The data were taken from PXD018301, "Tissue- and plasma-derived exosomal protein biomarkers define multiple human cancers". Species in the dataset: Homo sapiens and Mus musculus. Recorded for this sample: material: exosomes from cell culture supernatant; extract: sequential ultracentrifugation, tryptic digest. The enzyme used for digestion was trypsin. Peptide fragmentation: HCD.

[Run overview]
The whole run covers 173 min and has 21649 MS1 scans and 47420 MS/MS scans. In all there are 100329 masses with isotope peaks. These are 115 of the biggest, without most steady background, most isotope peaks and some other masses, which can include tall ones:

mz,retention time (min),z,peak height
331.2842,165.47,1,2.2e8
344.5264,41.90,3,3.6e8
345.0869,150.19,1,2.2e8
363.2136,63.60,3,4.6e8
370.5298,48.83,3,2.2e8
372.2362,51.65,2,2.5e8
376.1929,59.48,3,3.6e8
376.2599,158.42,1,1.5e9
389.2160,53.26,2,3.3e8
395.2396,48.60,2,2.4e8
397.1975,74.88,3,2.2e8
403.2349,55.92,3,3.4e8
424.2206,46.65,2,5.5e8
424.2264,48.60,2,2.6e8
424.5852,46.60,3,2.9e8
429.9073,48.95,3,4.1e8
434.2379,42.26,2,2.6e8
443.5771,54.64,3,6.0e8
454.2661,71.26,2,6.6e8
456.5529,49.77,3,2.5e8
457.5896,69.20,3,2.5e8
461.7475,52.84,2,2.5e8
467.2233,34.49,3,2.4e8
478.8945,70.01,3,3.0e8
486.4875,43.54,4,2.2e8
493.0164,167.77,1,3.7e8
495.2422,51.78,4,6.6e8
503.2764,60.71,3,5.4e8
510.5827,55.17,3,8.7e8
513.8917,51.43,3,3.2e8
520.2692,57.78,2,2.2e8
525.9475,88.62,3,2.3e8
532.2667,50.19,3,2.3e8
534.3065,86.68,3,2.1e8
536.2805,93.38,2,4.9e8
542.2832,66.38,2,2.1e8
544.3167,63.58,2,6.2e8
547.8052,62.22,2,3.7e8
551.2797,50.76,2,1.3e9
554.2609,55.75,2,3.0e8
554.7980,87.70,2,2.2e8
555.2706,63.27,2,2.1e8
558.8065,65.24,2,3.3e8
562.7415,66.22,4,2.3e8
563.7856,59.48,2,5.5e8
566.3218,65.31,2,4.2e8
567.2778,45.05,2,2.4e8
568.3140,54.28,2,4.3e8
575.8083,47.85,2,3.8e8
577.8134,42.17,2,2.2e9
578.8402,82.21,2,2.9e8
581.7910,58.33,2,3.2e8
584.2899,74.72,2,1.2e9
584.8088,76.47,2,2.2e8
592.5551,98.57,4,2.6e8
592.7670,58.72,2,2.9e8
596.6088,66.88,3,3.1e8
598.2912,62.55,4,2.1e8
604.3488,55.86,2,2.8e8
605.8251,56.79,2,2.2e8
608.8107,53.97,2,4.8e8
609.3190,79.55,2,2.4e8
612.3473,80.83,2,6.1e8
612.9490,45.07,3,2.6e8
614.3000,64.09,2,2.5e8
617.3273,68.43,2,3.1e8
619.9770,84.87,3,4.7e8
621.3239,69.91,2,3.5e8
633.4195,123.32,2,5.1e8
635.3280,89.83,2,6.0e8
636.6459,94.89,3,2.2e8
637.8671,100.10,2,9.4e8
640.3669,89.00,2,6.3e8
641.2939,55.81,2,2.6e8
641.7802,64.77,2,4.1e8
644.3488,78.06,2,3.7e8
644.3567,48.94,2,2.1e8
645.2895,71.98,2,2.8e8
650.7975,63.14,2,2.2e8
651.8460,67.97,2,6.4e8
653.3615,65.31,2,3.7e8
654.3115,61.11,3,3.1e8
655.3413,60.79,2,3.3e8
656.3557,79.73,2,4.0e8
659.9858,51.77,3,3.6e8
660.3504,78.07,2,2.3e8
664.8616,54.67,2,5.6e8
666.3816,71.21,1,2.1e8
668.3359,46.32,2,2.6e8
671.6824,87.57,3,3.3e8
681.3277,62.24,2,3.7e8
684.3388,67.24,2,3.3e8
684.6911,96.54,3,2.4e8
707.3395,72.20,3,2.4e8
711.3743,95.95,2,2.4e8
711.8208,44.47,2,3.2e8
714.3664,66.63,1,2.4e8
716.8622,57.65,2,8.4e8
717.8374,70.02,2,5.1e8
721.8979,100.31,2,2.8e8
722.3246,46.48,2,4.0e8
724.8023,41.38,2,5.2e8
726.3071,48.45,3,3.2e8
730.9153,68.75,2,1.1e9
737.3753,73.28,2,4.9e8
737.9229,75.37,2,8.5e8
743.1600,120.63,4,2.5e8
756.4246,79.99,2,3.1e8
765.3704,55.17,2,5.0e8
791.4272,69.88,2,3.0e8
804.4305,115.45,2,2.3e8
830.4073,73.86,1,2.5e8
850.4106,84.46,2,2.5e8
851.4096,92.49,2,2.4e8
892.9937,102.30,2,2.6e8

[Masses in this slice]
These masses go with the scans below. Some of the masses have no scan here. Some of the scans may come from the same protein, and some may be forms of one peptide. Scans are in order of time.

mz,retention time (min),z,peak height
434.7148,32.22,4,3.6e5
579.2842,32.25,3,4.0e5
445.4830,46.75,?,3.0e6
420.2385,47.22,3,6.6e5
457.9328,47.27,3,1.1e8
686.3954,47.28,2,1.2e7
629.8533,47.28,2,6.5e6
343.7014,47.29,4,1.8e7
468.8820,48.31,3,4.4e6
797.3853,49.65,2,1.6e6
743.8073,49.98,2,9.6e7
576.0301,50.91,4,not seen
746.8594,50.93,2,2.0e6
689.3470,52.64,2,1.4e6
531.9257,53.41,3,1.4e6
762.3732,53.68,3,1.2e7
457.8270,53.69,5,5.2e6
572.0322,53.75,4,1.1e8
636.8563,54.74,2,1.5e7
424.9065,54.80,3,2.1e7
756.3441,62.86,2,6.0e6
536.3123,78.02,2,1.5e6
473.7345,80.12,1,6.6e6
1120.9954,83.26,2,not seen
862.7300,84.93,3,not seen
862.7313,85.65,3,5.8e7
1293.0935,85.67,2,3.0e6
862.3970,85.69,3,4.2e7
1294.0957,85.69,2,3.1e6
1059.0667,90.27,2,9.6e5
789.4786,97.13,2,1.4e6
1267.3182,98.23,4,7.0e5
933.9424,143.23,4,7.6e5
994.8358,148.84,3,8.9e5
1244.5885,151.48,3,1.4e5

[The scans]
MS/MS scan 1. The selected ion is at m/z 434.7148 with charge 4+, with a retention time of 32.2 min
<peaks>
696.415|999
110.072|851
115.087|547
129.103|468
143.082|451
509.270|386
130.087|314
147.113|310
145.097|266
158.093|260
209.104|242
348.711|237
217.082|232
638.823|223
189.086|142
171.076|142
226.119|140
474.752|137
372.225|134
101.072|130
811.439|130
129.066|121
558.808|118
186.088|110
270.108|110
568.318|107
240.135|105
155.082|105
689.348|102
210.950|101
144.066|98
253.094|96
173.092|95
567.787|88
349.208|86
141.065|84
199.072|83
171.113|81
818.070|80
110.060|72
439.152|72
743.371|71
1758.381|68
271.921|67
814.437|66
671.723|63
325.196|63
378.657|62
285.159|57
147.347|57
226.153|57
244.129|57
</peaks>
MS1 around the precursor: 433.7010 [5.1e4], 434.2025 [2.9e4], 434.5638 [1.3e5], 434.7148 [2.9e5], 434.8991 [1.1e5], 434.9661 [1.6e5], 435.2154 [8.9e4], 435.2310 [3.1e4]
Peak assignments: 147.11: y1 +K; 372.23: y4 +PGA; 696.42: y7 +PAR; 348.71: y7++; 811.44: y8 +D; 474.75: y9++ +H; 567.79: y11++ +DA; 638.82: y13++ +AA; 689.35: y14++ +T; 143.08: b2 +AA; 244.13: b3 +T; 129.10: y1-H2O; 130.09: y1-NH3; 226.12: b3-H2O; 115.09: a2; 101.07: int(GA-CO); 129.07: int(GA); 145.10: int(AT-CO); 155.08: int(PG); 173.09: int(AT); 189.09: int(TD-CO); 199.07: int(TD-H2O); 209.10: int(AH); 217.08: int(TD); 253.09: int(HD); 325.20: int(PAR); 110.07: immonium H
Sequence: AATDTAADAHDPARPGAK
Match confidence: 0.99

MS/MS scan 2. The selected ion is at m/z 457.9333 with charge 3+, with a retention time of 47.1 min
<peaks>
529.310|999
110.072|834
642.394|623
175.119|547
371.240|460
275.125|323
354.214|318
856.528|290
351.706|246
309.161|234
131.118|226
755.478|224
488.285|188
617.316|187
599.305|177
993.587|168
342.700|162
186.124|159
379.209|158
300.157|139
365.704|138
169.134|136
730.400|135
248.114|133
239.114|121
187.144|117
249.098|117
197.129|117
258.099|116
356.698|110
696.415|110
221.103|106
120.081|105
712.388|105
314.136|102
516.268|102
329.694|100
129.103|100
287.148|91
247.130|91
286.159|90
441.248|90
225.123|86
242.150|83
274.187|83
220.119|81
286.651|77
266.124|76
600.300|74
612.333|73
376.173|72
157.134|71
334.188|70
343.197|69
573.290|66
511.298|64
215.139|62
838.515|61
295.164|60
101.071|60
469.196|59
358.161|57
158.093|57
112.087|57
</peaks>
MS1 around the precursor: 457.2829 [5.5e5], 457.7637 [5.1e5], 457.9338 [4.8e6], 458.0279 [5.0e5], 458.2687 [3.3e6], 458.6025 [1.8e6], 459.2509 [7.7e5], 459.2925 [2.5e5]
Peak assignments: 175.12: y1 +R; 274.19: y2 +V; 371.24: y3 +P; 186.12: y3++; 529.31: y5 +AS; 642.39: y6 +L; 755.48: y7 +L; 856.53: y8 +T; 993.59: y9 +H; 242.15: b2 +IQ; 379.21: b3 +H; 516.27: b4 +H; 617.32: b5 +T; 309.16: b5++; 730.40: b6 +L; 365.70: b6++; 158.09: y1-NH3; 354.21: y3-NH3; 441.25: y4-NH3; 511.30: y5-H2O; 838.52: y8-H2O; 488.29: y9-H2O++; 225.12: b2-NH3; 599.31: b5-H2O; 300.16: b5-H2O++; 712.39: b6-H2O; 356.70: b6-H2O++; 169.13: int(PV-CO); 187.14: int(TL-CO); 197.13: int(PV); 215.14: int(TL); 221.10: int(HT-H2O); 239.11: int(HT); 247.13: int(HH-CO); 266.12: int(QH); 275.13: int(HH); 358.16: int(HHT-H2O); 376.17: int(HHT); 101.07: immonium Q; 110.07: immonium H; 112.09: immonium R-NH3
Sequence: IQHHTLLASPVR
Match confidence: 0.99

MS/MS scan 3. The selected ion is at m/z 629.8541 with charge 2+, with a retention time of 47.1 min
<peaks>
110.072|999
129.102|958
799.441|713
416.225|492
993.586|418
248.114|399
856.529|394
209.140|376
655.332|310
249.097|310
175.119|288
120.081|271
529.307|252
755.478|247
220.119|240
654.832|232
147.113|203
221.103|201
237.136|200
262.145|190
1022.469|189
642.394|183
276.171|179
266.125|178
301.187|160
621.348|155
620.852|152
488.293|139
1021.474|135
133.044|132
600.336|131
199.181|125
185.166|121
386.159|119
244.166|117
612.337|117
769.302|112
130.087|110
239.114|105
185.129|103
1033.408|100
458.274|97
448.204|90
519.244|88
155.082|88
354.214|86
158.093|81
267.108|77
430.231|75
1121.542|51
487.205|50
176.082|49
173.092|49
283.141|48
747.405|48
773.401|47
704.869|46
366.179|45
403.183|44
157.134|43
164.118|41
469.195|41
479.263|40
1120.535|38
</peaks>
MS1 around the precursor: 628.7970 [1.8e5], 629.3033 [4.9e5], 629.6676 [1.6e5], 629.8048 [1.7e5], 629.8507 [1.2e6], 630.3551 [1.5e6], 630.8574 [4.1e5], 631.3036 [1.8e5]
Compared with scan 2, this peptide measures about 113.08 Da lighter. The two peak together, so the shorter may have broken off the longer in the ion source. The peaks in common include scan 2's y1, y5, y6, y7, y8 and y9. Moved by the same mass: that scan's b3 to 266.13 (b2 here), b4 to 403.18 (b3 here).
Peak assignments: 175.12: y1 +R; 458.27: y4 +SPV; 529.31: y5 +A; 642.39: y6 +L; 755.48: y7 +L; 856.53: y8 +T; 993.59: y9 +H; 266.13: b2 +QH; 403.18: b3 +H; 158.09: y1-NH3; 354.21: y3-NH3; 488.29: y9-H2O++; 248.11: b2-H2O; 249.10: b2-NH3; 386.16: b3-NH3; 487.21: b4-NH3; 620.85: parent-H2O++; 621.35: parent-NH3++; 110.07: immonium H
Sequence: QHHTLLASPVR
Match confidence: 0.99

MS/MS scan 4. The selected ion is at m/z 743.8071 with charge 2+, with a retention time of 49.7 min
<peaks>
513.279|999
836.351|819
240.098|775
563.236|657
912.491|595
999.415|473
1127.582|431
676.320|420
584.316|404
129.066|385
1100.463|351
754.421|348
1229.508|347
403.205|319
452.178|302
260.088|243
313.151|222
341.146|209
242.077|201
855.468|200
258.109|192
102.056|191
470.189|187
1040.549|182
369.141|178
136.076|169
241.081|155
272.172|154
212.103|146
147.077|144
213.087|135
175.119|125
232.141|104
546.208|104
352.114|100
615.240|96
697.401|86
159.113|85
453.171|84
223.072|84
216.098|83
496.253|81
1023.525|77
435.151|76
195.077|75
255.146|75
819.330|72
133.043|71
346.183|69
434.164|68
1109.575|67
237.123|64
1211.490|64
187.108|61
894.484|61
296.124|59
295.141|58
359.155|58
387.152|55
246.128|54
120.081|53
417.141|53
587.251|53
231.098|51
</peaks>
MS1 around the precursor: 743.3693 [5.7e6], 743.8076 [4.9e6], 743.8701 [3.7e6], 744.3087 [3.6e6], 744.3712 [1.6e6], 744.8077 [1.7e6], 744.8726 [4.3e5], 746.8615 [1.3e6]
Peak assignments: 175.12: y1 +R; 232.14: y2 +G; 346.18: y3 +N; 403.21: y4 +G; 563.24: y5 +C[Carbamidomethyl]; 676.32: y6 +I; 836.35: y7 +C[Carbamidomethyl]; 999.42: y8 +Y; 1100.46: y9 +T; 1229.51: y10 +E; 258.11: b2 +EQ; 387.15: b3 +E; 546.21: y5-NH3; 819.33: y7-NH3; 1211.49: y10-H2O; 240.10: b2-H2O; 241.08: b2-NH3; 369.14: b3-H2O; 470.19: b4-H2O; 102.06: a1; 359.16: a3; 213.09: int(ET-H2O); 231.10: int(ET); 133.04: immonium C(cam); 136.08: immonium Y
Sequence: EQETYC[Carbamidomethyl]IC[Carbamidomethyl]GNGR
Match confidence: 0.99

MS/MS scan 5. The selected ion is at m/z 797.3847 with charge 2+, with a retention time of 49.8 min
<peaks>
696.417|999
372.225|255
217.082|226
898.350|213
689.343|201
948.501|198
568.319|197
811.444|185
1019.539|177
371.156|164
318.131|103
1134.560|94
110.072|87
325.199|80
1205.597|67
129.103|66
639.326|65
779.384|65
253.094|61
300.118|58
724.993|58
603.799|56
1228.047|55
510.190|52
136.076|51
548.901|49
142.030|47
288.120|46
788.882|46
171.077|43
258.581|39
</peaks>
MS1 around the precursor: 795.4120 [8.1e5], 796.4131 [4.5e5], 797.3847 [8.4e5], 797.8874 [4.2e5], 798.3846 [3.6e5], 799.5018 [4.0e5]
Compared with scan 1, this peptide measures about 142.08 Da lighter. Shared peaks include scan 1's y4, y7, y8 and y14++.
Peak assignments: 372.23: y4; 696.42: y7 +PAR; 811.44: y8 +D; 948.50: y9 +H; 1019.54: y10 +A; 1134.56: y11 +D; 1205.60: y12 +A; 689.34: y14++ +TA; 217.08: b2 +TD; 318.13: b3 +T; 898.35: b9; 129.10: y1-H2O; 300.12: b3-H2O; 371.16: b4-H2O; 788.88: parent-NH3++; 253.09: int(HD); 288.12: int(DTA); 325.20: int(PAR); 110.07: immonium H
Sequence: TDTAADAHDPARPGAK
Match confidence: 0.99

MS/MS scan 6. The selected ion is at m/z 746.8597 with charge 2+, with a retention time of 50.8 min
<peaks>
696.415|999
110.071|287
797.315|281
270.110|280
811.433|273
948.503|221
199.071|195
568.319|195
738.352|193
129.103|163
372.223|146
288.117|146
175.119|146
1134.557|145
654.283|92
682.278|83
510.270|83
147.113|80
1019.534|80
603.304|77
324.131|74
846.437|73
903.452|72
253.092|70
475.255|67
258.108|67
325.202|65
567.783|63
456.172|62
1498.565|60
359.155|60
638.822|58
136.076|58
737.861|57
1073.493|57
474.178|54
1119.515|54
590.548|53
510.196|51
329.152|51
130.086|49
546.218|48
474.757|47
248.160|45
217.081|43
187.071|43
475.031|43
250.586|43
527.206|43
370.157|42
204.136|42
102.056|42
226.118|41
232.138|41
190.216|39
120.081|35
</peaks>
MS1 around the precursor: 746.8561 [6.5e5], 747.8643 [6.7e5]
Against scan 5, the neutral mass is about 101.05 Da lighter. Recurring here: that scan's y4, y7, y8, y9, y10 and y11. Shifted by that mass, divided by the ion's charge: that scan's b3 to 217.08 (b2 here), b9 to 797.32 (b8 here), y14++ to 638.82 (y13++ here).
Peak assignments: 147.11: y1 +K; 372.22: y4 +PGA; 696.42: y7 +PAR; 811.43: y8 +D; 948.50: y9 +H; 474.76: y9++; 1019.53: y10 +A; 510.27: y10++; 1134.56: y11 +D; 567.78: y11++; 603.30: y12++ +A; 638.82: y13++ +A; 217.08: b2 +DT; 288.12: b3 +A; 359.16: b4 +A; 474.18: b5 +D; 682.28: b7 +AH; 797.32: b8 +D; 129.10: y1-H2O; 130.09: y1-NH3; 199.07: b2-H2O; 270.11: b3-H2O; 456.17: b5-H2O; 527.21: b6-H2O; 654.28: a7; 737.86: parent-H2O++; 738.35: parent-NH3++; 187.07: int(AD); 226.12: int(PGA); 253.09: int(HD); 258.11: int(AAD); 324.13: int(DAH); 110.07: immonium H
Sequence: DTAADAHDPARPGAK
Match confidence: 0.99

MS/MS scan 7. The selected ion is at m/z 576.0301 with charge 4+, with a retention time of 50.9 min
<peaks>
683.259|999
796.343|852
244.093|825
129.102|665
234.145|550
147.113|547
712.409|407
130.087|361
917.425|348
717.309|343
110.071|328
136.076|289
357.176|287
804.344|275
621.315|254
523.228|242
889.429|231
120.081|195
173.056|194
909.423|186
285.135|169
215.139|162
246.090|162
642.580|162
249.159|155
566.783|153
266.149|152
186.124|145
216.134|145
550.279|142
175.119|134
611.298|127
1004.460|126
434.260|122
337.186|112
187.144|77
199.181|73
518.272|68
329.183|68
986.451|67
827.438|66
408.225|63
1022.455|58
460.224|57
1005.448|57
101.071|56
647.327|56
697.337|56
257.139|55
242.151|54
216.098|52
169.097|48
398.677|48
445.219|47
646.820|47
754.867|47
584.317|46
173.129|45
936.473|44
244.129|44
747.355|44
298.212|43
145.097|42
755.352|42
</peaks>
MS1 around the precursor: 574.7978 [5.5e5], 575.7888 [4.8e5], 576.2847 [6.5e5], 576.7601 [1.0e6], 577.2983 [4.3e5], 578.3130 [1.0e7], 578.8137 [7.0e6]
Peak assignments: 147.11: y1 +K; 712.41: y7; 827.44: y8 +D; 518.27: y10++ +AH; 611.30: y12++ +AD; 646.82: y13++ +A; 697.34: y14++ +T; 754.87: y15++ +D; 285.14: b2 +HF; 550.28: b5 +PPA; 621.32: b6 +A; 129.10: y1-H2O; 130.09: y1-NH3; 566.78: y11-H2O++; 1005.45: b20-NH3++; 257.14: a2; 244.13: int(AAT); 266.15: int(PPA); 337.19: int(PPAA); 408.23: int(PPAAA); 110.07: immonium H; 120.08: immonium F; 647.33: y13++ isotope
Sequence: HFPPAAATDTAADAHDPARP[Oxidation]GAK
Match confidence: 0.70
Alternative assignments: none of these, 0.30

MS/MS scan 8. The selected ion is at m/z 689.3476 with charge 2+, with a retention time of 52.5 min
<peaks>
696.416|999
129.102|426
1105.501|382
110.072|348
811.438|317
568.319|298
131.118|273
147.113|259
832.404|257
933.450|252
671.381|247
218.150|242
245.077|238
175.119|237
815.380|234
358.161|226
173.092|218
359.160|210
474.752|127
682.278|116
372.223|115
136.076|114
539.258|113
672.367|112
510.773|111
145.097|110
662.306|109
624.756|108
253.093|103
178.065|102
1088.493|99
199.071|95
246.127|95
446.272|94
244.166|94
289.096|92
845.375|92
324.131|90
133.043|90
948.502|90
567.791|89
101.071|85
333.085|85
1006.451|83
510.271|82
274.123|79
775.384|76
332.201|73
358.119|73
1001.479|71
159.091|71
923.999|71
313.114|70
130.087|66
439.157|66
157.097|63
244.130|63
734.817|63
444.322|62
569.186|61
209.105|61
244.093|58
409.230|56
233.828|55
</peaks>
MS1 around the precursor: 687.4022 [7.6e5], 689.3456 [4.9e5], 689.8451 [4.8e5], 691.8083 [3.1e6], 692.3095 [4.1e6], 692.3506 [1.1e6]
Compared with scan 6, this peptide measures about 115.02 Da lighter. Shared peaks include scan 6's y1, y4, y7, y8, y9, y9++, y10++ and y11++. Shifted by that mass: that scan's b3 to 173.09 (b2 here), b4 to 244.13 (b3 here), b5 to 359.16 (b4 here), b8 to 682.28 (b7 here).
Peak assignments: 147.11: y1 +K; 218.15: y2 +A; 372.22: y4 +PG; 696.42: y7 +PAR; 811.44: y8 +D; 948.50: y9 +H; 474.75: y9++; 510.27: y10++ +A; 567.79: y11++ +D; 173.09: b2 +TA; 244.13: b3 +A; 359.16: b4 +D; 682.28: b7 +AHD; 129.10: y1-H2O; 130.09: y1-NH3; 145.10: a2; 324.13: int(DAH); 439.16: int(DAHD); 110.07: immonium H
Sequence: TAADAHDPARPGAK
Match confidence: 0.99

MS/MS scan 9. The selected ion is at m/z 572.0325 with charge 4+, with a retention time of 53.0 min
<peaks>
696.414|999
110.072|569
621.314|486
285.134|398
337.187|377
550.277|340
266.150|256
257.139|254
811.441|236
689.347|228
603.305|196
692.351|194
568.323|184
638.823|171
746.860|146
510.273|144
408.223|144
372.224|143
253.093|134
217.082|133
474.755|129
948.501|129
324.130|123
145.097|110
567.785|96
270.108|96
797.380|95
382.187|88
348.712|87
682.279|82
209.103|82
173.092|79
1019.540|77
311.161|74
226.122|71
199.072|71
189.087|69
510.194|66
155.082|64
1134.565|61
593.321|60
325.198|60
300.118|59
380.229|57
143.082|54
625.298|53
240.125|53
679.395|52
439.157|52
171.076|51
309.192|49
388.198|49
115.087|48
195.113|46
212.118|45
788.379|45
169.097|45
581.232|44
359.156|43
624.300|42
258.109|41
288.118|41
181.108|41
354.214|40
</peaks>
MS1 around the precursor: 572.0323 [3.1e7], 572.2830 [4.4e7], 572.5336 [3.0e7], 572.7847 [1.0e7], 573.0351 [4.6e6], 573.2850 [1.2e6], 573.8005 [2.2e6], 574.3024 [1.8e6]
Relative to scan 1, this peptide measures about 549.27 Da heavier. Recurring here: scan 1's y4, y7, y7++, y8, y9++, y11++, y13++ and y14++. Shifted by that mass: that scan's b2 to 692.35 (b7 here).
Peak assignments: 372.22: y4; 696.41: y7 +PAR; 348.71: y7++; 811.44: y8 +D; 948.50: y9 +H; 474.76: y9++; 1019.54: y10 +A; 510.27: y10++; 1134.57: y11 +D; 567.79: y11++; 603.31: y12++ +A; 638.82: y13++ +A; 689.35: y14++ +T; 746.86: y15++ +D; 797.38: y16++ +T; 285.13: b2 +HF; 382.19: b3 +P; 240.13: b4++ +P; 550.28: b5 +A; 621.31: b6 +A; 311.16: b6++; 692.35: b7 +A; 354.21: y4-H2O; 788.38: y16-H2O++; 388.20: b8-H2O++; 257.14: a2; 593.32: a6; 115.09: int(AA-CO); 143.08: int(AA); 145.10: int(AT-CO); 155.08: int(PG); 169.10: int(PA); 173.09: int(AT); 181.11: int(AH-CO); 189.09: int(TD-CO); 195.11: int(PP); 199.07: int(TD-H2O); 209.10: int(AH); 217.08: int(TD); 253.09: int(HD); 258.11: int(AAD); 266.15: int(PPA); 270.11: int(ATD-H2O); 288.12: int(ATD); 324.13: int(DAH); 325.20: int(PAR); 337.19: int(PPAA); 359.16: int(AATD); 408.22: int(PPAAA); 439.16: int(DAHD); 110.07: immonium H
Sequence: HFPPAAATDTAADAHDPARPGAK
Match confidence: 0.99

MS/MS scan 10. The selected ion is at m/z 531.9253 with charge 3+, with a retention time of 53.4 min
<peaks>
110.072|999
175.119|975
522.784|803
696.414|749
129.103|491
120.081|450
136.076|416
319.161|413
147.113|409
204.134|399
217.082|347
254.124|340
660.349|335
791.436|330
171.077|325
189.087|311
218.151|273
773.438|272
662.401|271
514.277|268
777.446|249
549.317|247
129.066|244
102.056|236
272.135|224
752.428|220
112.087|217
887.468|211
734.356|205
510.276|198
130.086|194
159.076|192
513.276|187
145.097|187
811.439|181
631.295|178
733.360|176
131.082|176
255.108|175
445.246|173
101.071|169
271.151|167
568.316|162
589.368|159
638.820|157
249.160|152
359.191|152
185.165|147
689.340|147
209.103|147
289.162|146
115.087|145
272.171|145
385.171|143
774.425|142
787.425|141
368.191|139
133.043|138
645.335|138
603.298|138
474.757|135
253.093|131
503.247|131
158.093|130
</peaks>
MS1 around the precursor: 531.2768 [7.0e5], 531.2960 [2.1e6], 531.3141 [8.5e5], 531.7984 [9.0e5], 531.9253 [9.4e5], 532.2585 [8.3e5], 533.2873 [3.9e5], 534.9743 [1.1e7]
The same neutral mass as scan 5, at another charge, but 4 min later. Recurring here: that scan's b2, y7, y8 and y14++.
Peak assignments: 147.11: y1 +K; 218.15: y2 +A; 696.41: y7; 811.44: y8 +D; 474.76: y9++ +H; 510.28: y10++ +A; 603.30: y12++ +AD; 638.82: y13++ +A; 689.34: y14++ +T; 217.08: b2 +TD; 129.10: y1-H2O; 130.09: y1-NH3; 189.09: a2; 110.07: immonium H; 112.09: immonium R-NH3
Sequence: TDTAADAHDPARPGAK
Match confidence: 0.99

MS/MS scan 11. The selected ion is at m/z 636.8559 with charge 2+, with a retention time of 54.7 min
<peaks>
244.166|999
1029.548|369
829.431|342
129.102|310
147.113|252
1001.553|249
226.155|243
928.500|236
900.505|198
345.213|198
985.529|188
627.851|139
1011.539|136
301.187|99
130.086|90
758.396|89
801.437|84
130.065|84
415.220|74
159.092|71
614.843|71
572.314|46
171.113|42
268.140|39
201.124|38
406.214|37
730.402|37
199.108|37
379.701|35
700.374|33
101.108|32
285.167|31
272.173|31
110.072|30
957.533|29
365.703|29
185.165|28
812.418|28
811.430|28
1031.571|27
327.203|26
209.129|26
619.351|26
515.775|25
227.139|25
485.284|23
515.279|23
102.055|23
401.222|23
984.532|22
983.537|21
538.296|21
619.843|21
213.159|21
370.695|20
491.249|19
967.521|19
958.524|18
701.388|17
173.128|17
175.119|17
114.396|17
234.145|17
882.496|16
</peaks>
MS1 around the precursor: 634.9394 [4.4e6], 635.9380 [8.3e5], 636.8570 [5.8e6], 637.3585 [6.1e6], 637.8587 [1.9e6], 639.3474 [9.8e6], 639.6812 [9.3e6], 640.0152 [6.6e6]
Peak assignments: 147.11: y1 +K; 244.17: y2 +P; 345.21: y3 +T; 285.17: b2 +RQ; 485.28: b4 +TV; 572.31: b5 +S; 758.40: b6 +W; 379.70: b6++; 829.43: b7 +A; 415.22: b7++; 928.50: b8 +V; 1029.55: b9 +T; 515.28: b9++; 129.10: y1-H2O; 130.09: y1-NH3; 226.16: y2-H2O; 227.14: y2-NH3; 327.20: y3-H2O; 268.14: b2-NH3; 370.70: b6-H2O++; 406.21: b7-H2O++; 1011.54: b9-H2O; 730.40: a6; 801.44: a7; 900.51: a8; 1001.55: a9; 627.85: parent-H2O++; 171.11: int(AV); 173.13: int(TV-CO); 199.11: int(TP); 201.12: int(TV); 101.11: immonium K; 159.09: immonium W
Sequence: RQTVSWAVTPK
Match confidence: 0.99

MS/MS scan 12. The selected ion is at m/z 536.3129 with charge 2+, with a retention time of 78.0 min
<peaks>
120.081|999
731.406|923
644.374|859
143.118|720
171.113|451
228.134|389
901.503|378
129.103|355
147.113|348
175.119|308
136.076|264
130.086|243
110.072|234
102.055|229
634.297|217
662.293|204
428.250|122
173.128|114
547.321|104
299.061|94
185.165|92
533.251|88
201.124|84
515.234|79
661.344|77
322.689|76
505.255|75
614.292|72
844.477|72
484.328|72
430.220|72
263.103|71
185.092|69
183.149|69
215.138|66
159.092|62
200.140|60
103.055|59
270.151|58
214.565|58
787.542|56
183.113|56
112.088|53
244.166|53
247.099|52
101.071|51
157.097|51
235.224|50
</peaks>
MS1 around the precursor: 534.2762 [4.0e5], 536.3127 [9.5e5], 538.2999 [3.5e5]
Peak assignments: 175.12: y1 +R; 547.32: y5; 644.37: y6 +P; 322.69: y6++; 731.41: y7 +S; 844.48: y8 +L; 901.50: y9 +G; 171.11: b2 +GL; 228.13: b3 +G; 428.25: b5 +LS; 143.12: a2; 200.14: a3; 157.10: int(SP-CO); 173.13: int(LS-CO); 183.11: int(LS-H2O); 185.09: int(SP); 201.12: int(LS); 112.09: immonium R-NH3
Sequence: GLGLSPTASLR
Match confidence: 0.99

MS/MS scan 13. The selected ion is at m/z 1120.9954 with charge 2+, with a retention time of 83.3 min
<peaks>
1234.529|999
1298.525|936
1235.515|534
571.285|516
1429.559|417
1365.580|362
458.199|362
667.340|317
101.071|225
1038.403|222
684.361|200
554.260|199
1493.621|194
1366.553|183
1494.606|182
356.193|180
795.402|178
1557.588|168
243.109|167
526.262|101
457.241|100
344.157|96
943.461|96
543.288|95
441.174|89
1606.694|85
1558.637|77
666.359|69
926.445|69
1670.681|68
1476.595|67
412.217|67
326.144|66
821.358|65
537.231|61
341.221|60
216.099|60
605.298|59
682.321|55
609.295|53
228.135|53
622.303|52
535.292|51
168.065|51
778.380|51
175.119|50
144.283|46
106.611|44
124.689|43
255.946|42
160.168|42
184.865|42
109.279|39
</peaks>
Peak assignments: 175.12: y1 +R; 821.36: y7; 1038.40: y9 +GC[Carbamidomethyl]; 1298.53: y11 +PY; 1429.56: y12 +M; 1670.68: y14 +LQ; 216.10: b2 +NT; 344.16: b3 +Q; 458.20: b4 +N; 571.29: b5 +L; 684.36: b6 +L; 943.46: b8 +QM; 1606.69: b14; 1234.53: y11-CH4SO; 1493.62: y13-CH4SO; 326.14: b3-H2O; 441.17: b4-NH3; 554.26: b5-NH3; 666.36: b6-H2O; 667.34: b6-NH3; 795.40: b7-NH3; 926.45: b8-NH3; 543.29: a5; 228.14: int(NL); 243.11: int(QN); 341.22: int(NLL); 356.19: int(QNL); 457.24: int(TQNL); 101.07: immonium Q
Sequence: NTQNLLQMPYGC[Carbamidomethyl]GEQNM[Oxidation]AR
Match confidence: 0.99

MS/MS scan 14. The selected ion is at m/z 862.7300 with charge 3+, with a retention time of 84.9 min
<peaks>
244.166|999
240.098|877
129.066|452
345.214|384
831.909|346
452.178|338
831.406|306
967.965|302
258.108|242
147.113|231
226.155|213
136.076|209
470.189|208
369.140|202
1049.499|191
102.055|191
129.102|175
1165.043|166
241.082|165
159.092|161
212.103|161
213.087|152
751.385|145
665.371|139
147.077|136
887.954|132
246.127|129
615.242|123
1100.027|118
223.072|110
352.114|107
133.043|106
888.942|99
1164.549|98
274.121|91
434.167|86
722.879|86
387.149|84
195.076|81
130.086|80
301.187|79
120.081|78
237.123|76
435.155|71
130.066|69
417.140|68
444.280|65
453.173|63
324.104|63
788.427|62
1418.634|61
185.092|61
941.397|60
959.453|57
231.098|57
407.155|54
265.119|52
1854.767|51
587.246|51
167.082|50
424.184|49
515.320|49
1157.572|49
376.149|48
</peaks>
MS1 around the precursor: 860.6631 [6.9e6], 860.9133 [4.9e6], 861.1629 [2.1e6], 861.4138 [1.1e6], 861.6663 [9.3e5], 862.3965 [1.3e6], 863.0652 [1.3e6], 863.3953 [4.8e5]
Peak assignments: 147.11: y1 +K; 244.17: y2 +P; 345.21: y3 +T; 444.28: y4 +V; 515.32: y5 +A; 788.43: y7 +SW; 665.37: y12++; 722.88: y13++ +N[Deamidated]; 751.39: y14++ +G; 831.41: y15++ +C[Carbamidomethyl]; 887.95: y16++ +I; 967.97: y17++ +C[Carbamidomethyl]; 1049.50: y18++ +Y; 1100.03: y19++ +T; 1164.55: y20++ +E; 258.11: b2 +EQ; 387.15: b3 +E; 129.10: y1-H2O; 130.09: y1-NH3; 226.16: y2-H2O; 959.45: y17-NH3++; 240.10: b2-H2O; 241.08: b2-NH3; 369.14: b3-H2O; 470.19: b4-H2O; 102.06: a1; 213.09: int(ET-H2O); 231.10: int(ET); 237.12: int(TY-CO); 246.13: int(C[Carbamidomethyl]I-CO); 265.12: int(TY); 274.12: int(C[Carbamidomethyl]I); 324.10: int(YC[Carbamidomethyl]); 133.04: immonium C(cam); 136.08: immonium Y; 159.09: immonium W; 831.91: y15++ isotope; 1165.04: y20++ isotope
Sequence: EQETYC[Carbamidomethyl]IC[Carbamidomethyl]GN[Deamidated]GRQTVSWAVTPK selected as M+1
Match confidence: 0.90

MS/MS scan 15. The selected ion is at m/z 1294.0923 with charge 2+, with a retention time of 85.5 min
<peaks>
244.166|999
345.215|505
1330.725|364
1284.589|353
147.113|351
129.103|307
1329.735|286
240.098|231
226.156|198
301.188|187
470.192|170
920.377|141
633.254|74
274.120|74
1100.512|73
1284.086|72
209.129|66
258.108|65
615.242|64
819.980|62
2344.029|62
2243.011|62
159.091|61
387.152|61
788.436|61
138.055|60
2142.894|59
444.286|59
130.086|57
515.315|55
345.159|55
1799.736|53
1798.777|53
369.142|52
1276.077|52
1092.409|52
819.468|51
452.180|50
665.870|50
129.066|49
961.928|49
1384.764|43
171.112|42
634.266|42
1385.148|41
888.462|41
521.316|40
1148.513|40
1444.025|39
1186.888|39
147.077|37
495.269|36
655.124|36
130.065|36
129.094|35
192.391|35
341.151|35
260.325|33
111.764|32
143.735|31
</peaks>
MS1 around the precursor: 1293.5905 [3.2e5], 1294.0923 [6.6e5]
Peak assignments: 147.11: y1 +K; 244.17: y2 +P; 345.22: y3 +T; 444.29: y4 +V; 515.32: y5 +A; 788.44: y7 +SW; 1329.74: y12; 258.11: b2 +EQ; 387.15: b3 +E; 129.10: y1-H2O; 130.09: y1-NH3; 226.16: y2-H2O; 240.10: b2-H2O; 369.14: b3-H2O; 470.19: b4-H2O; 633.25: b5-H2O; 1284.09: parent-H2O++; 1284.59: parent-NH3++; 171.11: int(AV); 274.12: int(C[Carbamidomethyl]I); 345.16: int(SWA); 159.09: immonium W
Sequence: EQETYC[Carbamidomethyl]IC[Carbamidomethyl]GN[Deamidated]GRQTVSWAVTPK selected as M+2
Match confidence: 0.85
Alternative assignments: none of these, 0.15

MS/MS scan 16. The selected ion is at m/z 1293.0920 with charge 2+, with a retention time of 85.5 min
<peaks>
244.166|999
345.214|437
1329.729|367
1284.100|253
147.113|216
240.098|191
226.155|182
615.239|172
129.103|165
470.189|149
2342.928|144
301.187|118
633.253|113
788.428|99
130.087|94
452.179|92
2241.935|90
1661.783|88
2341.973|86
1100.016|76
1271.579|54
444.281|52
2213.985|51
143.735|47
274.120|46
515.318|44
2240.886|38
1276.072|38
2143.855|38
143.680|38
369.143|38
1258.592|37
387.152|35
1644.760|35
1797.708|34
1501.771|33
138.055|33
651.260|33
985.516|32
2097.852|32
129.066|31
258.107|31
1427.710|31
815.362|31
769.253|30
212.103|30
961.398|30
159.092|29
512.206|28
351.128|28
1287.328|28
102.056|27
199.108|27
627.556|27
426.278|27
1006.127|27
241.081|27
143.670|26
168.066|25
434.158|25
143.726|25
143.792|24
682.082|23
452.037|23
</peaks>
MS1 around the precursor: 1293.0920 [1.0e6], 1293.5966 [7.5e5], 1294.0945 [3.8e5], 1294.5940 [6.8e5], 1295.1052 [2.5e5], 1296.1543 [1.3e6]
Compared with scan 4, the neutral mass is about 1098.57 Da heavier. The peaks in common include scan 4's b2 and b3. Shifted by that mass: that scan's y4 to 1501.77 (y14 here), y5 to 1661.78 (y15 here).
Peak assignments: 147.11: y1 +K; 244.17: y2 +P; 345.21: y3 +T; 444.28: y4 +V; 515.32: y5 +A; 788.43: y7 +SW; 1329.73: y12; 1501.77: y14 +GN[Deamidated]; 1661.78: y15 +C[Carbamidomethyl]; 1100.02: y19++; 258.11: b2 +EQ; 387.15: b3 +E; 651.26: b5 +TY; 129.10: y1-H2O; 130.09: y1-NH3; 226.16: y2-H2O; 1427.71: y13-NH3; 1644.76: y15-NH3; 240.10: b2-H2O; 241.08: b2-NH3; 369.14: b3-H2O; 470.19: b4-H2O; 633.25: b5-H2O; 102.06: a1; 1284.10: parent-H2O++; 199.11: int(TP); 274.12: int(C[Carbamidomethyl]I); 159.09: immonium W
Sequence: EQETYC[Carbamidomethyl]IC[Carbamidomethyl]GN[Deamidated]GRQTVSWAVTPK
Match confidence: 0.99

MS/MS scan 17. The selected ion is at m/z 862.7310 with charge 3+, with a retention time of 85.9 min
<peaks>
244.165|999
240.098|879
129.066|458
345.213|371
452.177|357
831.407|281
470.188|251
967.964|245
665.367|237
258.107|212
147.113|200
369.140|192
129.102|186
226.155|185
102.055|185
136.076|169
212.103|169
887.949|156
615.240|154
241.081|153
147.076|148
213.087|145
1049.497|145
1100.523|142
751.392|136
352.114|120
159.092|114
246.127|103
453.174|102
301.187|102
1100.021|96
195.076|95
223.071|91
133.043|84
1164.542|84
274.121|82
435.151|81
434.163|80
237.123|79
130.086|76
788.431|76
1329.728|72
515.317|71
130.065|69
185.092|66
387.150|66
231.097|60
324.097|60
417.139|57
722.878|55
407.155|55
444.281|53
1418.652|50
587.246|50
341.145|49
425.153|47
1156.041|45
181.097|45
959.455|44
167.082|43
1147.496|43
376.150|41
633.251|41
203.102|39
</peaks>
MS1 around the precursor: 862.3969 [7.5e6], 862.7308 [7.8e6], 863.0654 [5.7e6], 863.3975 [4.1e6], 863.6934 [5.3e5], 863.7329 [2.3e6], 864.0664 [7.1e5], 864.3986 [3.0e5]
Peak assignments: 147.11: y1 +K; 244.17: y2 +P; 345.21: y3 +T; 444.28: y4 +V; 515.32: y5 +A; 788.43: y7 +SW; 1329.73: y12; 665.37: y12++; 722.88: y13++ +N[Deamidated]; 751.39: y14++ +G; 831.41: y15++ +C[Carbamidomethyl]; 887.95: y16++ +I; 967.96: y17++ +C[Carbamidomethyl]; 1049.50: y18++ +Y; 1100.02: y19++ +T; 1164.54: y20++ +E; 258.11: b2 +EQ; 387.15: b3 +E; 129.10: y1-H2O; 130.09: y1-NH3; 226.16: y2-H2O; 959.46: y17-NH3++; 240.10: b2-H2O; 241.08: b2-NH3; 369.14: b3-H2O; 470.19: b4-H2O; 633.25: b5-H2O; 102.06: a1; 203.10: int(ET-CO); 213.09: int(ET-H2O); 231.10: int(ET); 246.13: int(C[Carbamidomethyl]I-CO); 274.12: int(C[Carbamidomethyl]I); 133.04: immonium C(cam); 136.08: immonium Y; 159.09: immonium W; 1100.52: y19++ isotope
Sequence: EQETYC[Carbamidomethyl]IC[Carbamidomethyl]GN[Deamidated]GRQTVSWAVTPK selected as M+1
Match confidence: 0.90

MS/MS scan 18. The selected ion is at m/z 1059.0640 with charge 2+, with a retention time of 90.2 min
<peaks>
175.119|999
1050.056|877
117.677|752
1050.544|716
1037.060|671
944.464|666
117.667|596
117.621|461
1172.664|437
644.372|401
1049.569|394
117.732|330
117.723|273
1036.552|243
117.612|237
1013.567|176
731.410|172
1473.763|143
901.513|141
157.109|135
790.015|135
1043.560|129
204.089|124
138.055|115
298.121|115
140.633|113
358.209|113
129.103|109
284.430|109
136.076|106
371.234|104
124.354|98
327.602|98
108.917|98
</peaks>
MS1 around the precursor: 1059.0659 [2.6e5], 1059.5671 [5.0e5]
Peak assignments: 175.12: y1 +R; 644.37: y6; 731.41: y7 +S; 901.51: y9 +GL; 1172.66: y12 +TGL; 944.46: b9; 157.11: y1-H2O; 358.21: y3-NH3; 1049.57: parent-H2O++; 1050.06: parent-NH3++
Sequence: AGALC[Carbamidomethyl]LSRDTGLGLSPTASLR selected as M+1
Match confidence: 0.90

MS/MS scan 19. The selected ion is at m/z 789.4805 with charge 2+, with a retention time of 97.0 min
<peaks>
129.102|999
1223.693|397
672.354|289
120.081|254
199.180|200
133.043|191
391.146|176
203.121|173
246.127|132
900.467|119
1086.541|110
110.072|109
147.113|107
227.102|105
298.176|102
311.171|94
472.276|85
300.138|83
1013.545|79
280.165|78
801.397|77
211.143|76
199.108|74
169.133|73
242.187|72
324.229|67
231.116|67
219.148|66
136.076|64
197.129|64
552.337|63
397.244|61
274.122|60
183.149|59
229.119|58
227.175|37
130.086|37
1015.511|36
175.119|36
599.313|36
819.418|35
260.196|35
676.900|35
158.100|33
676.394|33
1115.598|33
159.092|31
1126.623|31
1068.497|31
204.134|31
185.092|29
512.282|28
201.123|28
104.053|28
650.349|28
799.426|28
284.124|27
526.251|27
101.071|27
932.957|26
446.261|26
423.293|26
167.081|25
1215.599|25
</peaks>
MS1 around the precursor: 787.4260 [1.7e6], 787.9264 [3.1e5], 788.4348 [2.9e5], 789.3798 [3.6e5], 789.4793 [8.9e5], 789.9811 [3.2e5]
Peak assignments: 147.11: y1 +K; 446.26: y4 +GLE; 672.35: y6 +PE; 801.40: y7 +E; 900.47: y8 +V; 1013.55: y9 +L; 1126.62: y10 +L; 1223.69: y11 +P; 676.39: y12++ +K; 227.18: b2 +II; 129.10: y1-H2O; 130.09: y1-NH3; 199.18: a2; 284.12: int(PEG); 324.23: int(PLL); 423.29: int(PLLV); 526.25: int(PEGLE); 552.34: int(PLLVE); 676.90: y12++ isotope
Sequence: IIKPLLVEPEGLEK
Match confidence: 0.98

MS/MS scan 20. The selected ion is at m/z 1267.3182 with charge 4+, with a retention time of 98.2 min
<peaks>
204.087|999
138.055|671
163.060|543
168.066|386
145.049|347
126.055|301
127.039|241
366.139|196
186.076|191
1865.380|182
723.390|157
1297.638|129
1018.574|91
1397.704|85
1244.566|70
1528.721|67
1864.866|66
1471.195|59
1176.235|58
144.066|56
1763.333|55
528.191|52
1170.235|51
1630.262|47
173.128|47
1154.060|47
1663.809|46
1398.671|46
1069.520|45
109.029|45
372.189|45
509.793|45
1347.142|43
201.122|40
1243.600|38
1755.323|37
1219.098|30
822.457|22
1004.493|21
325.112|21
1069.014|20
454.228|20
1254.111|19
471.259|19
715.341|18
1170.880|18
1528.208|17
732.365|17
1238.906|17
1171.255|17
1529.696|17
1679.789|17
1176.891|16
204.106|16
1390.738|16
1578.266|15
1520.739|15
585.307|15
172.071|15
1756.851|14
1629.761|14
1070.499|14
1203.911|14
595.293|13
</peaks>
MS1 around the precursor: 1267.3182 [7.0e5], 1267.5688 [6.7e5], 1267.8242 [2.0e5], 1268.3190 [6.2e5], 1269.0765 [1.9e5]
Peak assignments: 723.39: y6; 822.46: y7 +V; 1018.57: y9 +PV; 509.79: y9++; 1390.74: y13; 1004.49: y18++; 1069.01: y19++ +E; 1154.06: y21++ +AV; 1254.11: y23++ +AE; 1297.64: y24++ +S; 1347.14: y25++ +V; 1397.70: y26++ +T; 1471.20: y27++ +F; 201.12: b2 +SL; 372.19: b4 +GN; 471.26: b5 +V; 585.31: b6 +N; 732.37: b7 +F; 454.23: b5-NH3; 715.34: b7-NH3; 173.13: a2; 138.06: ox HexNAc fragment; 144.07: ox HexNAc fragment; 168.07: ox HexNAc-2H2O; 186.08: ox HexNAc-H2O; 204.09: ox HexNAc; 366.14: ox HexHexNAc; 528.19: ox Hex2HexNAc; 1243.60: Y1+++; 1763.33: Y0++; 172.07: int(GN); 1069.52: y19++ isotope
Sequence: SLGNVN[Glycan:HexNAc2Hex7]FTVSAEAVESQELC[Carbamidomethyl]GSEVPVVPEHGRK
Match confidence: 0.90

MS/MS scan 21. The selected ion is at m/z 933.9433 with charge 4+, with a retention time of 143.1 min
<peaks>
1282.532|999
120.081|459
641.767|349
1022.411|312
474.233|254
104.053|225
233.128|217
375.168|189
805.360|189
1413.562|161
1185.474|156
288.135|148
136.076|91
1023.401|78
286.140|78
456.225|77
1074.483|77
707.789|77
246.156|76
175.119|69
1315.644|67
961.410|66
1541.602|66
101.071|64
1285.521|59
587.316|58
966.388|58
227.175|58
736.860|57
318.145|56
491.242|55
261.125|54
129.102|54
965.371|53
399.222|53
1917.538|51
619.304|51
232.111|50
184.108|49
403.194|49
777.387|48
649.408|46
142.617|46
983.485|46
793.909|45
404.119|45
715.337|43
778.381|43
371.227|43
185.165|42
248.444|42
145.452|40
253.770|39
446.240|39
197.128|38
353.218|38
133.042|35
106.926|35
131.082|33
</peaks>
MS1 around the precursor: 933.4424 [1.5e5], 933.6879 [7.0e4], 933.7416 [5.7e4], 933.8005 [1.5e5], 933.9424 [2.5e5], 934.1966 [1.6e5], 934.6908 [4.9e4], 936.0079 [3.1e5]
Peak assignments: 175.12: y1 +R; 246.16: y2 +A; 491.24: y4 +NM; 619.30: y5 +Q; 805.36: y7 +GE; 1022.41: y9 +GC[Carbamidomethyl]; 1185.47: y10 +Y; 1282.53: y11 +P; 641.77: y11++; 1413.56: y12 +M; 777.39: b8; 288.14: b3-H2O; 375.17: b4-H2O; 474.23: b5-H2O; 587.32: b6-H2O; 131.08: a2; 227.18: int(IL); 233.13: int(PY-CO); 261.13: int(PY); 286.14: int(LGD); 318.15: int(PYG); 371.23: int(ILGS); 399.22: int(LGDI); 101.07: immonium Q; 104.05: immonium M; 120.08: immonium F; 133.04: immonium C(cam); 136.08: immonium Y
Sequence: ASFSVLGDILGSAMRNTQN[Deamidated]LLQMPYGC[Carbamidomethyl]GEQNMAR selected as M+2
Match confidence: 0.35
Alternative assignments: ASFSVLGDILGSAMRN[Deamidated]TQNLLQMPYGC[Carbamidomethyl]GEQNMAR selected as M+2, 0.30; ASFSVLGDILGSAMRNTQ[Deamidated]NLLQMPYGC[Carbamidomethyl]GEQNMAR selected as M+2, 0.10; ASFSVLGDILGSAMRNTQNLLQMPYGC[Carbamidomethyl]GEQNMAR selected as M+3, 0.10; none of these, 0.15
A deamidated peptide is hard to tell from a heavier isotope of the unmodified one.

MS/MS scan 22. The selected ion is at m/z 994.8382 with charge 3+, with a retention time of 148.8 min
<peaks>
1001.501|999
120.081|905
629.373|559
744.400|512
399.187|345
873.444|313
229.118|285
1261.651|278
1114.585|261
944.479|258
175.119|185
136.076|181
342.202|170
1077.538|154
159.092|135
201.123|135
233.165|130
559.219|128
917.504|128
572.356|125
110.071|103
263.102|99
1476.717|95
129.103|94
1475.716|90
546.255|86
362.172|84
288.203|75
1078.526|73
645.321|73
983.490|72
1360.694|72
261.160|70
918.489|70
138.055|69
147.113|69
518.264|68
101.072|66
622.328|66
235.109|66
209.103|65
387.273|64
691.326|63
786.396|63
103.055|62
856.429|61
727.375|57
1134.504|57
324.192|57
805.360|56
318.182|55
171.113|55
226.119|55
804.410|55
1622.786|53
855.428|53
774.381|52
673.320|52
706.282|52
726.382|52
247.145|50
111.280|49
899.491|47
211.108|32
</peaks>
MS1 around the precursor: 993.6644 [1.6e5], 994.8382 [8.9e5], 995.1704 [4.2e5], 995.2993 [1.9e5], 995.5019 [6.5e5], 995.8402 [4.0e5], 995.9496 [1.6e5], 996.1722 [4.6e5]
Peak assignments: 175.12: y1 +R; 288.20: y2 +L; 387.27: y3 +V; 572.36: y5 +GQ; 629.37: y6 +G; 744.40: y7 +D; 873.44: y8 +E; 944.48: y9 +A; 1001.50: y10 +G; 1114.59: y11 +L; 1261.65: y12 +F; 229.12: b2 +EV; 342.20: b3 +I; 691.33: b6 +FN[Deamidated]S; 804.41: b7 +L; 917.50: b8 +L; 1077.54: b9 +C[Carbamidomethyl]; 1360.69: b12 +PSV; 1475.72: b13 +D; 1622.79: b14 +F; 726.38: y7-H2O; 727.38: y7-NH3; 855.43: y8-H2O; 983.49: y10-H2O; 622.33: y12-H2O++; 211.11: b2-H2O; 324.19: b3-H2O; 673.32: b6-H2O; 786.40: b7-H2O; 899.49: b8-H2O; 201.12: a2; 171.11: int(LG); 233.17: int(IF-CO); 235.11: int(FN[Deamidated]-CO); 247.15: int(FV); 261.16: int(IF); 263.10: int(FN[Deamidated]); 318.18: int(FLG); 362.17: int(VDF); 399.19: int(PSVD); 546.26: int(PSVDF); 645.32: int(PSVDFV); 101.07: immonium Q; 120.08: immonium F; 1476.72: b13 isotope
Sequence: EVIFN[Deamidated]SLLC[Carbamidomethyl]PSVDFVFLGAEDGGQVLR
Match confidence: 0.95

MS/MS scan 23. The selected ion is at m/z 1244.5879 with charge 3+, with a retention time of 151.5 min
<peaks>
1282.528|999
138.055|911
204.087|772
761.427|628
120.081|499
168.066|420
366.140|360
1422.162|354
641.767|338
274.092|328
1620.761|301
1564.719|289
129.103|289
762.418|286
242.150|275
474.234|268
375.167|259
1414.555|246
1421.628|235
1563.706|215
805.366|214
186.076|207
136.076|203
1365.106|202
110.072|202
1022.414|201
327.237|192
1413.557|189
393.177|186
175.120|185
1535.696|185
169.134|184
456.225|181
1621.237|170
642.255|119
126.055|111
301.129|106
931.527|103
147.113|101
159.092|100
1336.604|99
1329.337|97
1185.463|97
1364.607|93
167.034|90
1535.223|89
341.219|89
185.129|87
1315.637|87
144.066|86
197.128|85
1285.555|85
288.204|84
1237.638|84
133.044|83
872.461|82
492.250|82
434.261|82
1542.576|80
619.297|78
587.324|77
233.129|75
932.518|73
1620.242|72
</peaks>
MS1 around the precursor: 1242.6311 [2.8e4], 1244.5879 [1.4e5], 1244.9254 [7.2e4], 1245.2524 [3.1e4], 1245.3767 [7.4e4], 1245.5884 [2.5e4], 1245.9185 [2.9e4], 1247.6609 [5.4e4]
Peak assignments: 175.12: y1 +R; 619.30: y5; 805.37: y7 +GE; 1022.41: y9 +GC[Carbamidomethyl]; 1185.46: y10 +Y; 1282.53: y11 +P; 641.77: y11++; 1413.56: y12 +M; 1364.61: y24++; 1535.22: y27++ +DIL; 1563.71: y28++ +G; 1620.24: y29++ +L; 393.18: b4; 492.25: b5 +V; 1620.76: b30++; 375.17: b4-H2O; 474.23: b5-H2O; 587.32: b6-H2O; 872.46: b9-H2O; 120.08: immonium F; 133.04: immonium C(cam); 136.08: immonium Y; 1365.11: y24++ isotope; 1414.56: y12 isotope
Sequence: ASFSVLGDILGSAMRNTQN[Deamidated]LLQMPYGC[Carbamidomethyl]GEQNMAR selected as M+1
Match confidence: 0.40
Alternative assignments: ASFSVLGDILGSAMRN[Deamidated]TQNLLQMPYGC[Carbamidomethyl]GEQNMAR selected as M+1, 0.30; ASFSVLGDILGSAMRNTQ[Deamidated]NLLQMPYGC[Carbamidomethyl]GEQNMAR selected as M+1, 0.10; ASFSVLGDILGSAMRNTQNLLQ[Deamidated]MPYGC[Carbamidomethyl]GEQNMAR selected as M+1, 0.10

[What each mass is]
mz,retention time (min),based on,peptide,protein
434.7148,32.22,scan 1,AATDTAADAHDPARPGAK,"A2M of Bos taurus, a contaminant"
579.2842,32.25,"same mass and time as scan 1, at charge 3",AATDTAADAHDPARPGAK,"A2M of Bos taurus, a contaminant"
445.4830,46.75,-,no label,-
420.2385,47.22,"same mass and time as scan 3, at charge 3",QHHTLLASPVR,"A2M of Bos taurus, a contaminant"
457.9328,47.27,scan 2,IQHHTLLASPVR,"A2M of Bos taurus, a contaminant"
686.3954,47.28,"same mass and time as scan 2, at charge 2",IQHHTLLASPVR,"A2M of Bos taurus, a contaminant"
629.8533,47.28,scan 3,QHHTLLASPVR,"A2M of Bos taurus, a contaminant"
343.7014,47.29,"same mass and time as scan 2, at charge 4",IQHHTLLASPVR,"A2M of Bos taurus, a contaminant"
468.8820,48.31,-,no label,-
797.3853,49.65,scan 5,TDTAADAHDPARPGAK,"A2M of Bos taurus, a contaminant"
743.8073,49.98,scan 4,EQETYC[Carbamidomethyl]IC[Carbamidomethyl]GNGR,"A2M of Bos taurus, a contaminant"
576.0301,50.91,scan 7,HFPPAAATDTAADAHDPARP[Oxidation]GAK (uncertain),"A2M of Bos taurus, a contaminant, if the peptide is right"
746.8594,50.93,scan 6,DTAADAHDPARPGAK,"A2M of Bos taurus, a contaminant"
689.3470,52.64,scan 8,TAADAHDPARPGAK,"A2M of Bos taurus, a contaminant"
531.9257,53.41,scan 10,TDTAADAHDPARPGAK,"A2M of Bos taurus, a contaminant"
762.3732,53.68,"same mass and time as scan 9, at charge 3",HFPPAAATDTAADAHDPARPGAK,"A2M of Bos taurus, a contaminant"
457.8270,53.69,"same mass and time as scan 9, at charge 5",HFPPAAATDTAADAHDPARPGAK,"A2M of Bos taurus, a contaminant"
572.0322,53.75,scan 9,HFPPAAATDTAADAHDPARPGAK,"A2M of Bos taurus, a contaminant"
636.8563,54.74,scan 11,RQTVSWAVTPK,"A2M of Bos taurus, a contaminant"
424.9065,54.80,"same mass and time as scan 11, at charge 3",RQTVSWAVTPK,"A2M of Bos taurus, a contaminant"
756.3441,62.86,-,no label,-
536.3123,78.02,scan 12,GLGLSPTASLR,"A2M of Bos taurus, a contaminant"
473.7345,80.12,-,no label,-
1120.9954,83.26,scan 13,NTQNLLQMPYGC[Carbamidomethyl]GEQNM[Oxidation]AR,"A2M of Bos taurus, a contaminant"
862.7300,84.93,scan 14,EQETYC[Carbamidomethyl]IC[Carbamidomethyl]GN[Deamidated]GRQTVSWAVTPK selected as M+1,"A2M of Bos taurus, a contaminant"
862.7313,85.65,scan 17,EQETYC[Carbamidomethyl]IC[Carbamidomethyl]GN[Deamidated]GRQTVSWAVTPK selected as M+1,"A2M of Bos taurus, a contaminant"
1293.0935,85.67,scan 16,EQETYC[Carbamidomethyl]IC[Carbamidomethyl]GN[Deamidated]GRQTVSWAVTPK,"A2M of Bos taurus, a contaminant"
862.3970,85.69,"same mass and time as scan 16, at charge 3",EQETYC[Carbamidomethyl]IC[Carbamidomethyl]GN[Deamidated]GRQTVSWAVTPK,"A2M of Bos taurus, a contaminant"
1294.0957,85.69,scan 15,EQETYC[Carbamidomethyl]IC[Carbamidomethyl]GN[Deamidated]GRQTVSWAVTPK selected as M+2,"A2M of Bos taurus, a contaminant"
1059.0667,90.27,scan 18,AGALC[Carbamidomethyl]LSRDTGLGLSPTASLR selected as M+1,"A2M of Bos taurus, a contaminant"
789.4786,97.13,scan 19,IIKPLLVEPEGLEK,"A2M of Bos taurus, a contaminant"
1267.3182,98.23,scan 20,SLGNVN[Glycan:HexNAc2Hex7]FTVSAEAVESQELC[Carbamidomethyl]GSEVPVVPEHGRK,"A2M of Bos taurus, a contaminant"
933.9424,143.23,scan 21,ASFSVLGDILGSAMRNTQN[Deamidated]LLQMPYGC[Carbamidomethyl]GEQNMAR selected as M+2 (uncertain),"A2M of Bos taurus, a contaminant"
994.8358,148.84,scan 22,EVIFN[Deamidated]SLLC[Carbamidomethyl]PSVDFVFLGAEDGGQVLR,"A2M of Bos taurus, a contaminant"
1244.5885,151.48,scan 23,ASFSVLGDILGSAMRNTQN[Deamidated]LLQMPYGC[Carbamidomethyl]GEQNMAR selected as M+1 (uncertain),"A2M of Bos taurus, a contaminant"

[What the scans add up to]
- Scans 1, 2, 3, 4, 5, 6, 8, 9, 10, 11, 12, 13, 14, 15, 16, 17, 18, 19, 20, 21, 22 and 23: 17 peptides of Alpha-2-macroglobulin (A2M, Q7SIH1, Bos taurus), a common contaminant. These scans cover residues 699-710, 769-789, 843-897, 900-963 and 983-1016 of its 1510 residues. Scan 7 may belong here too.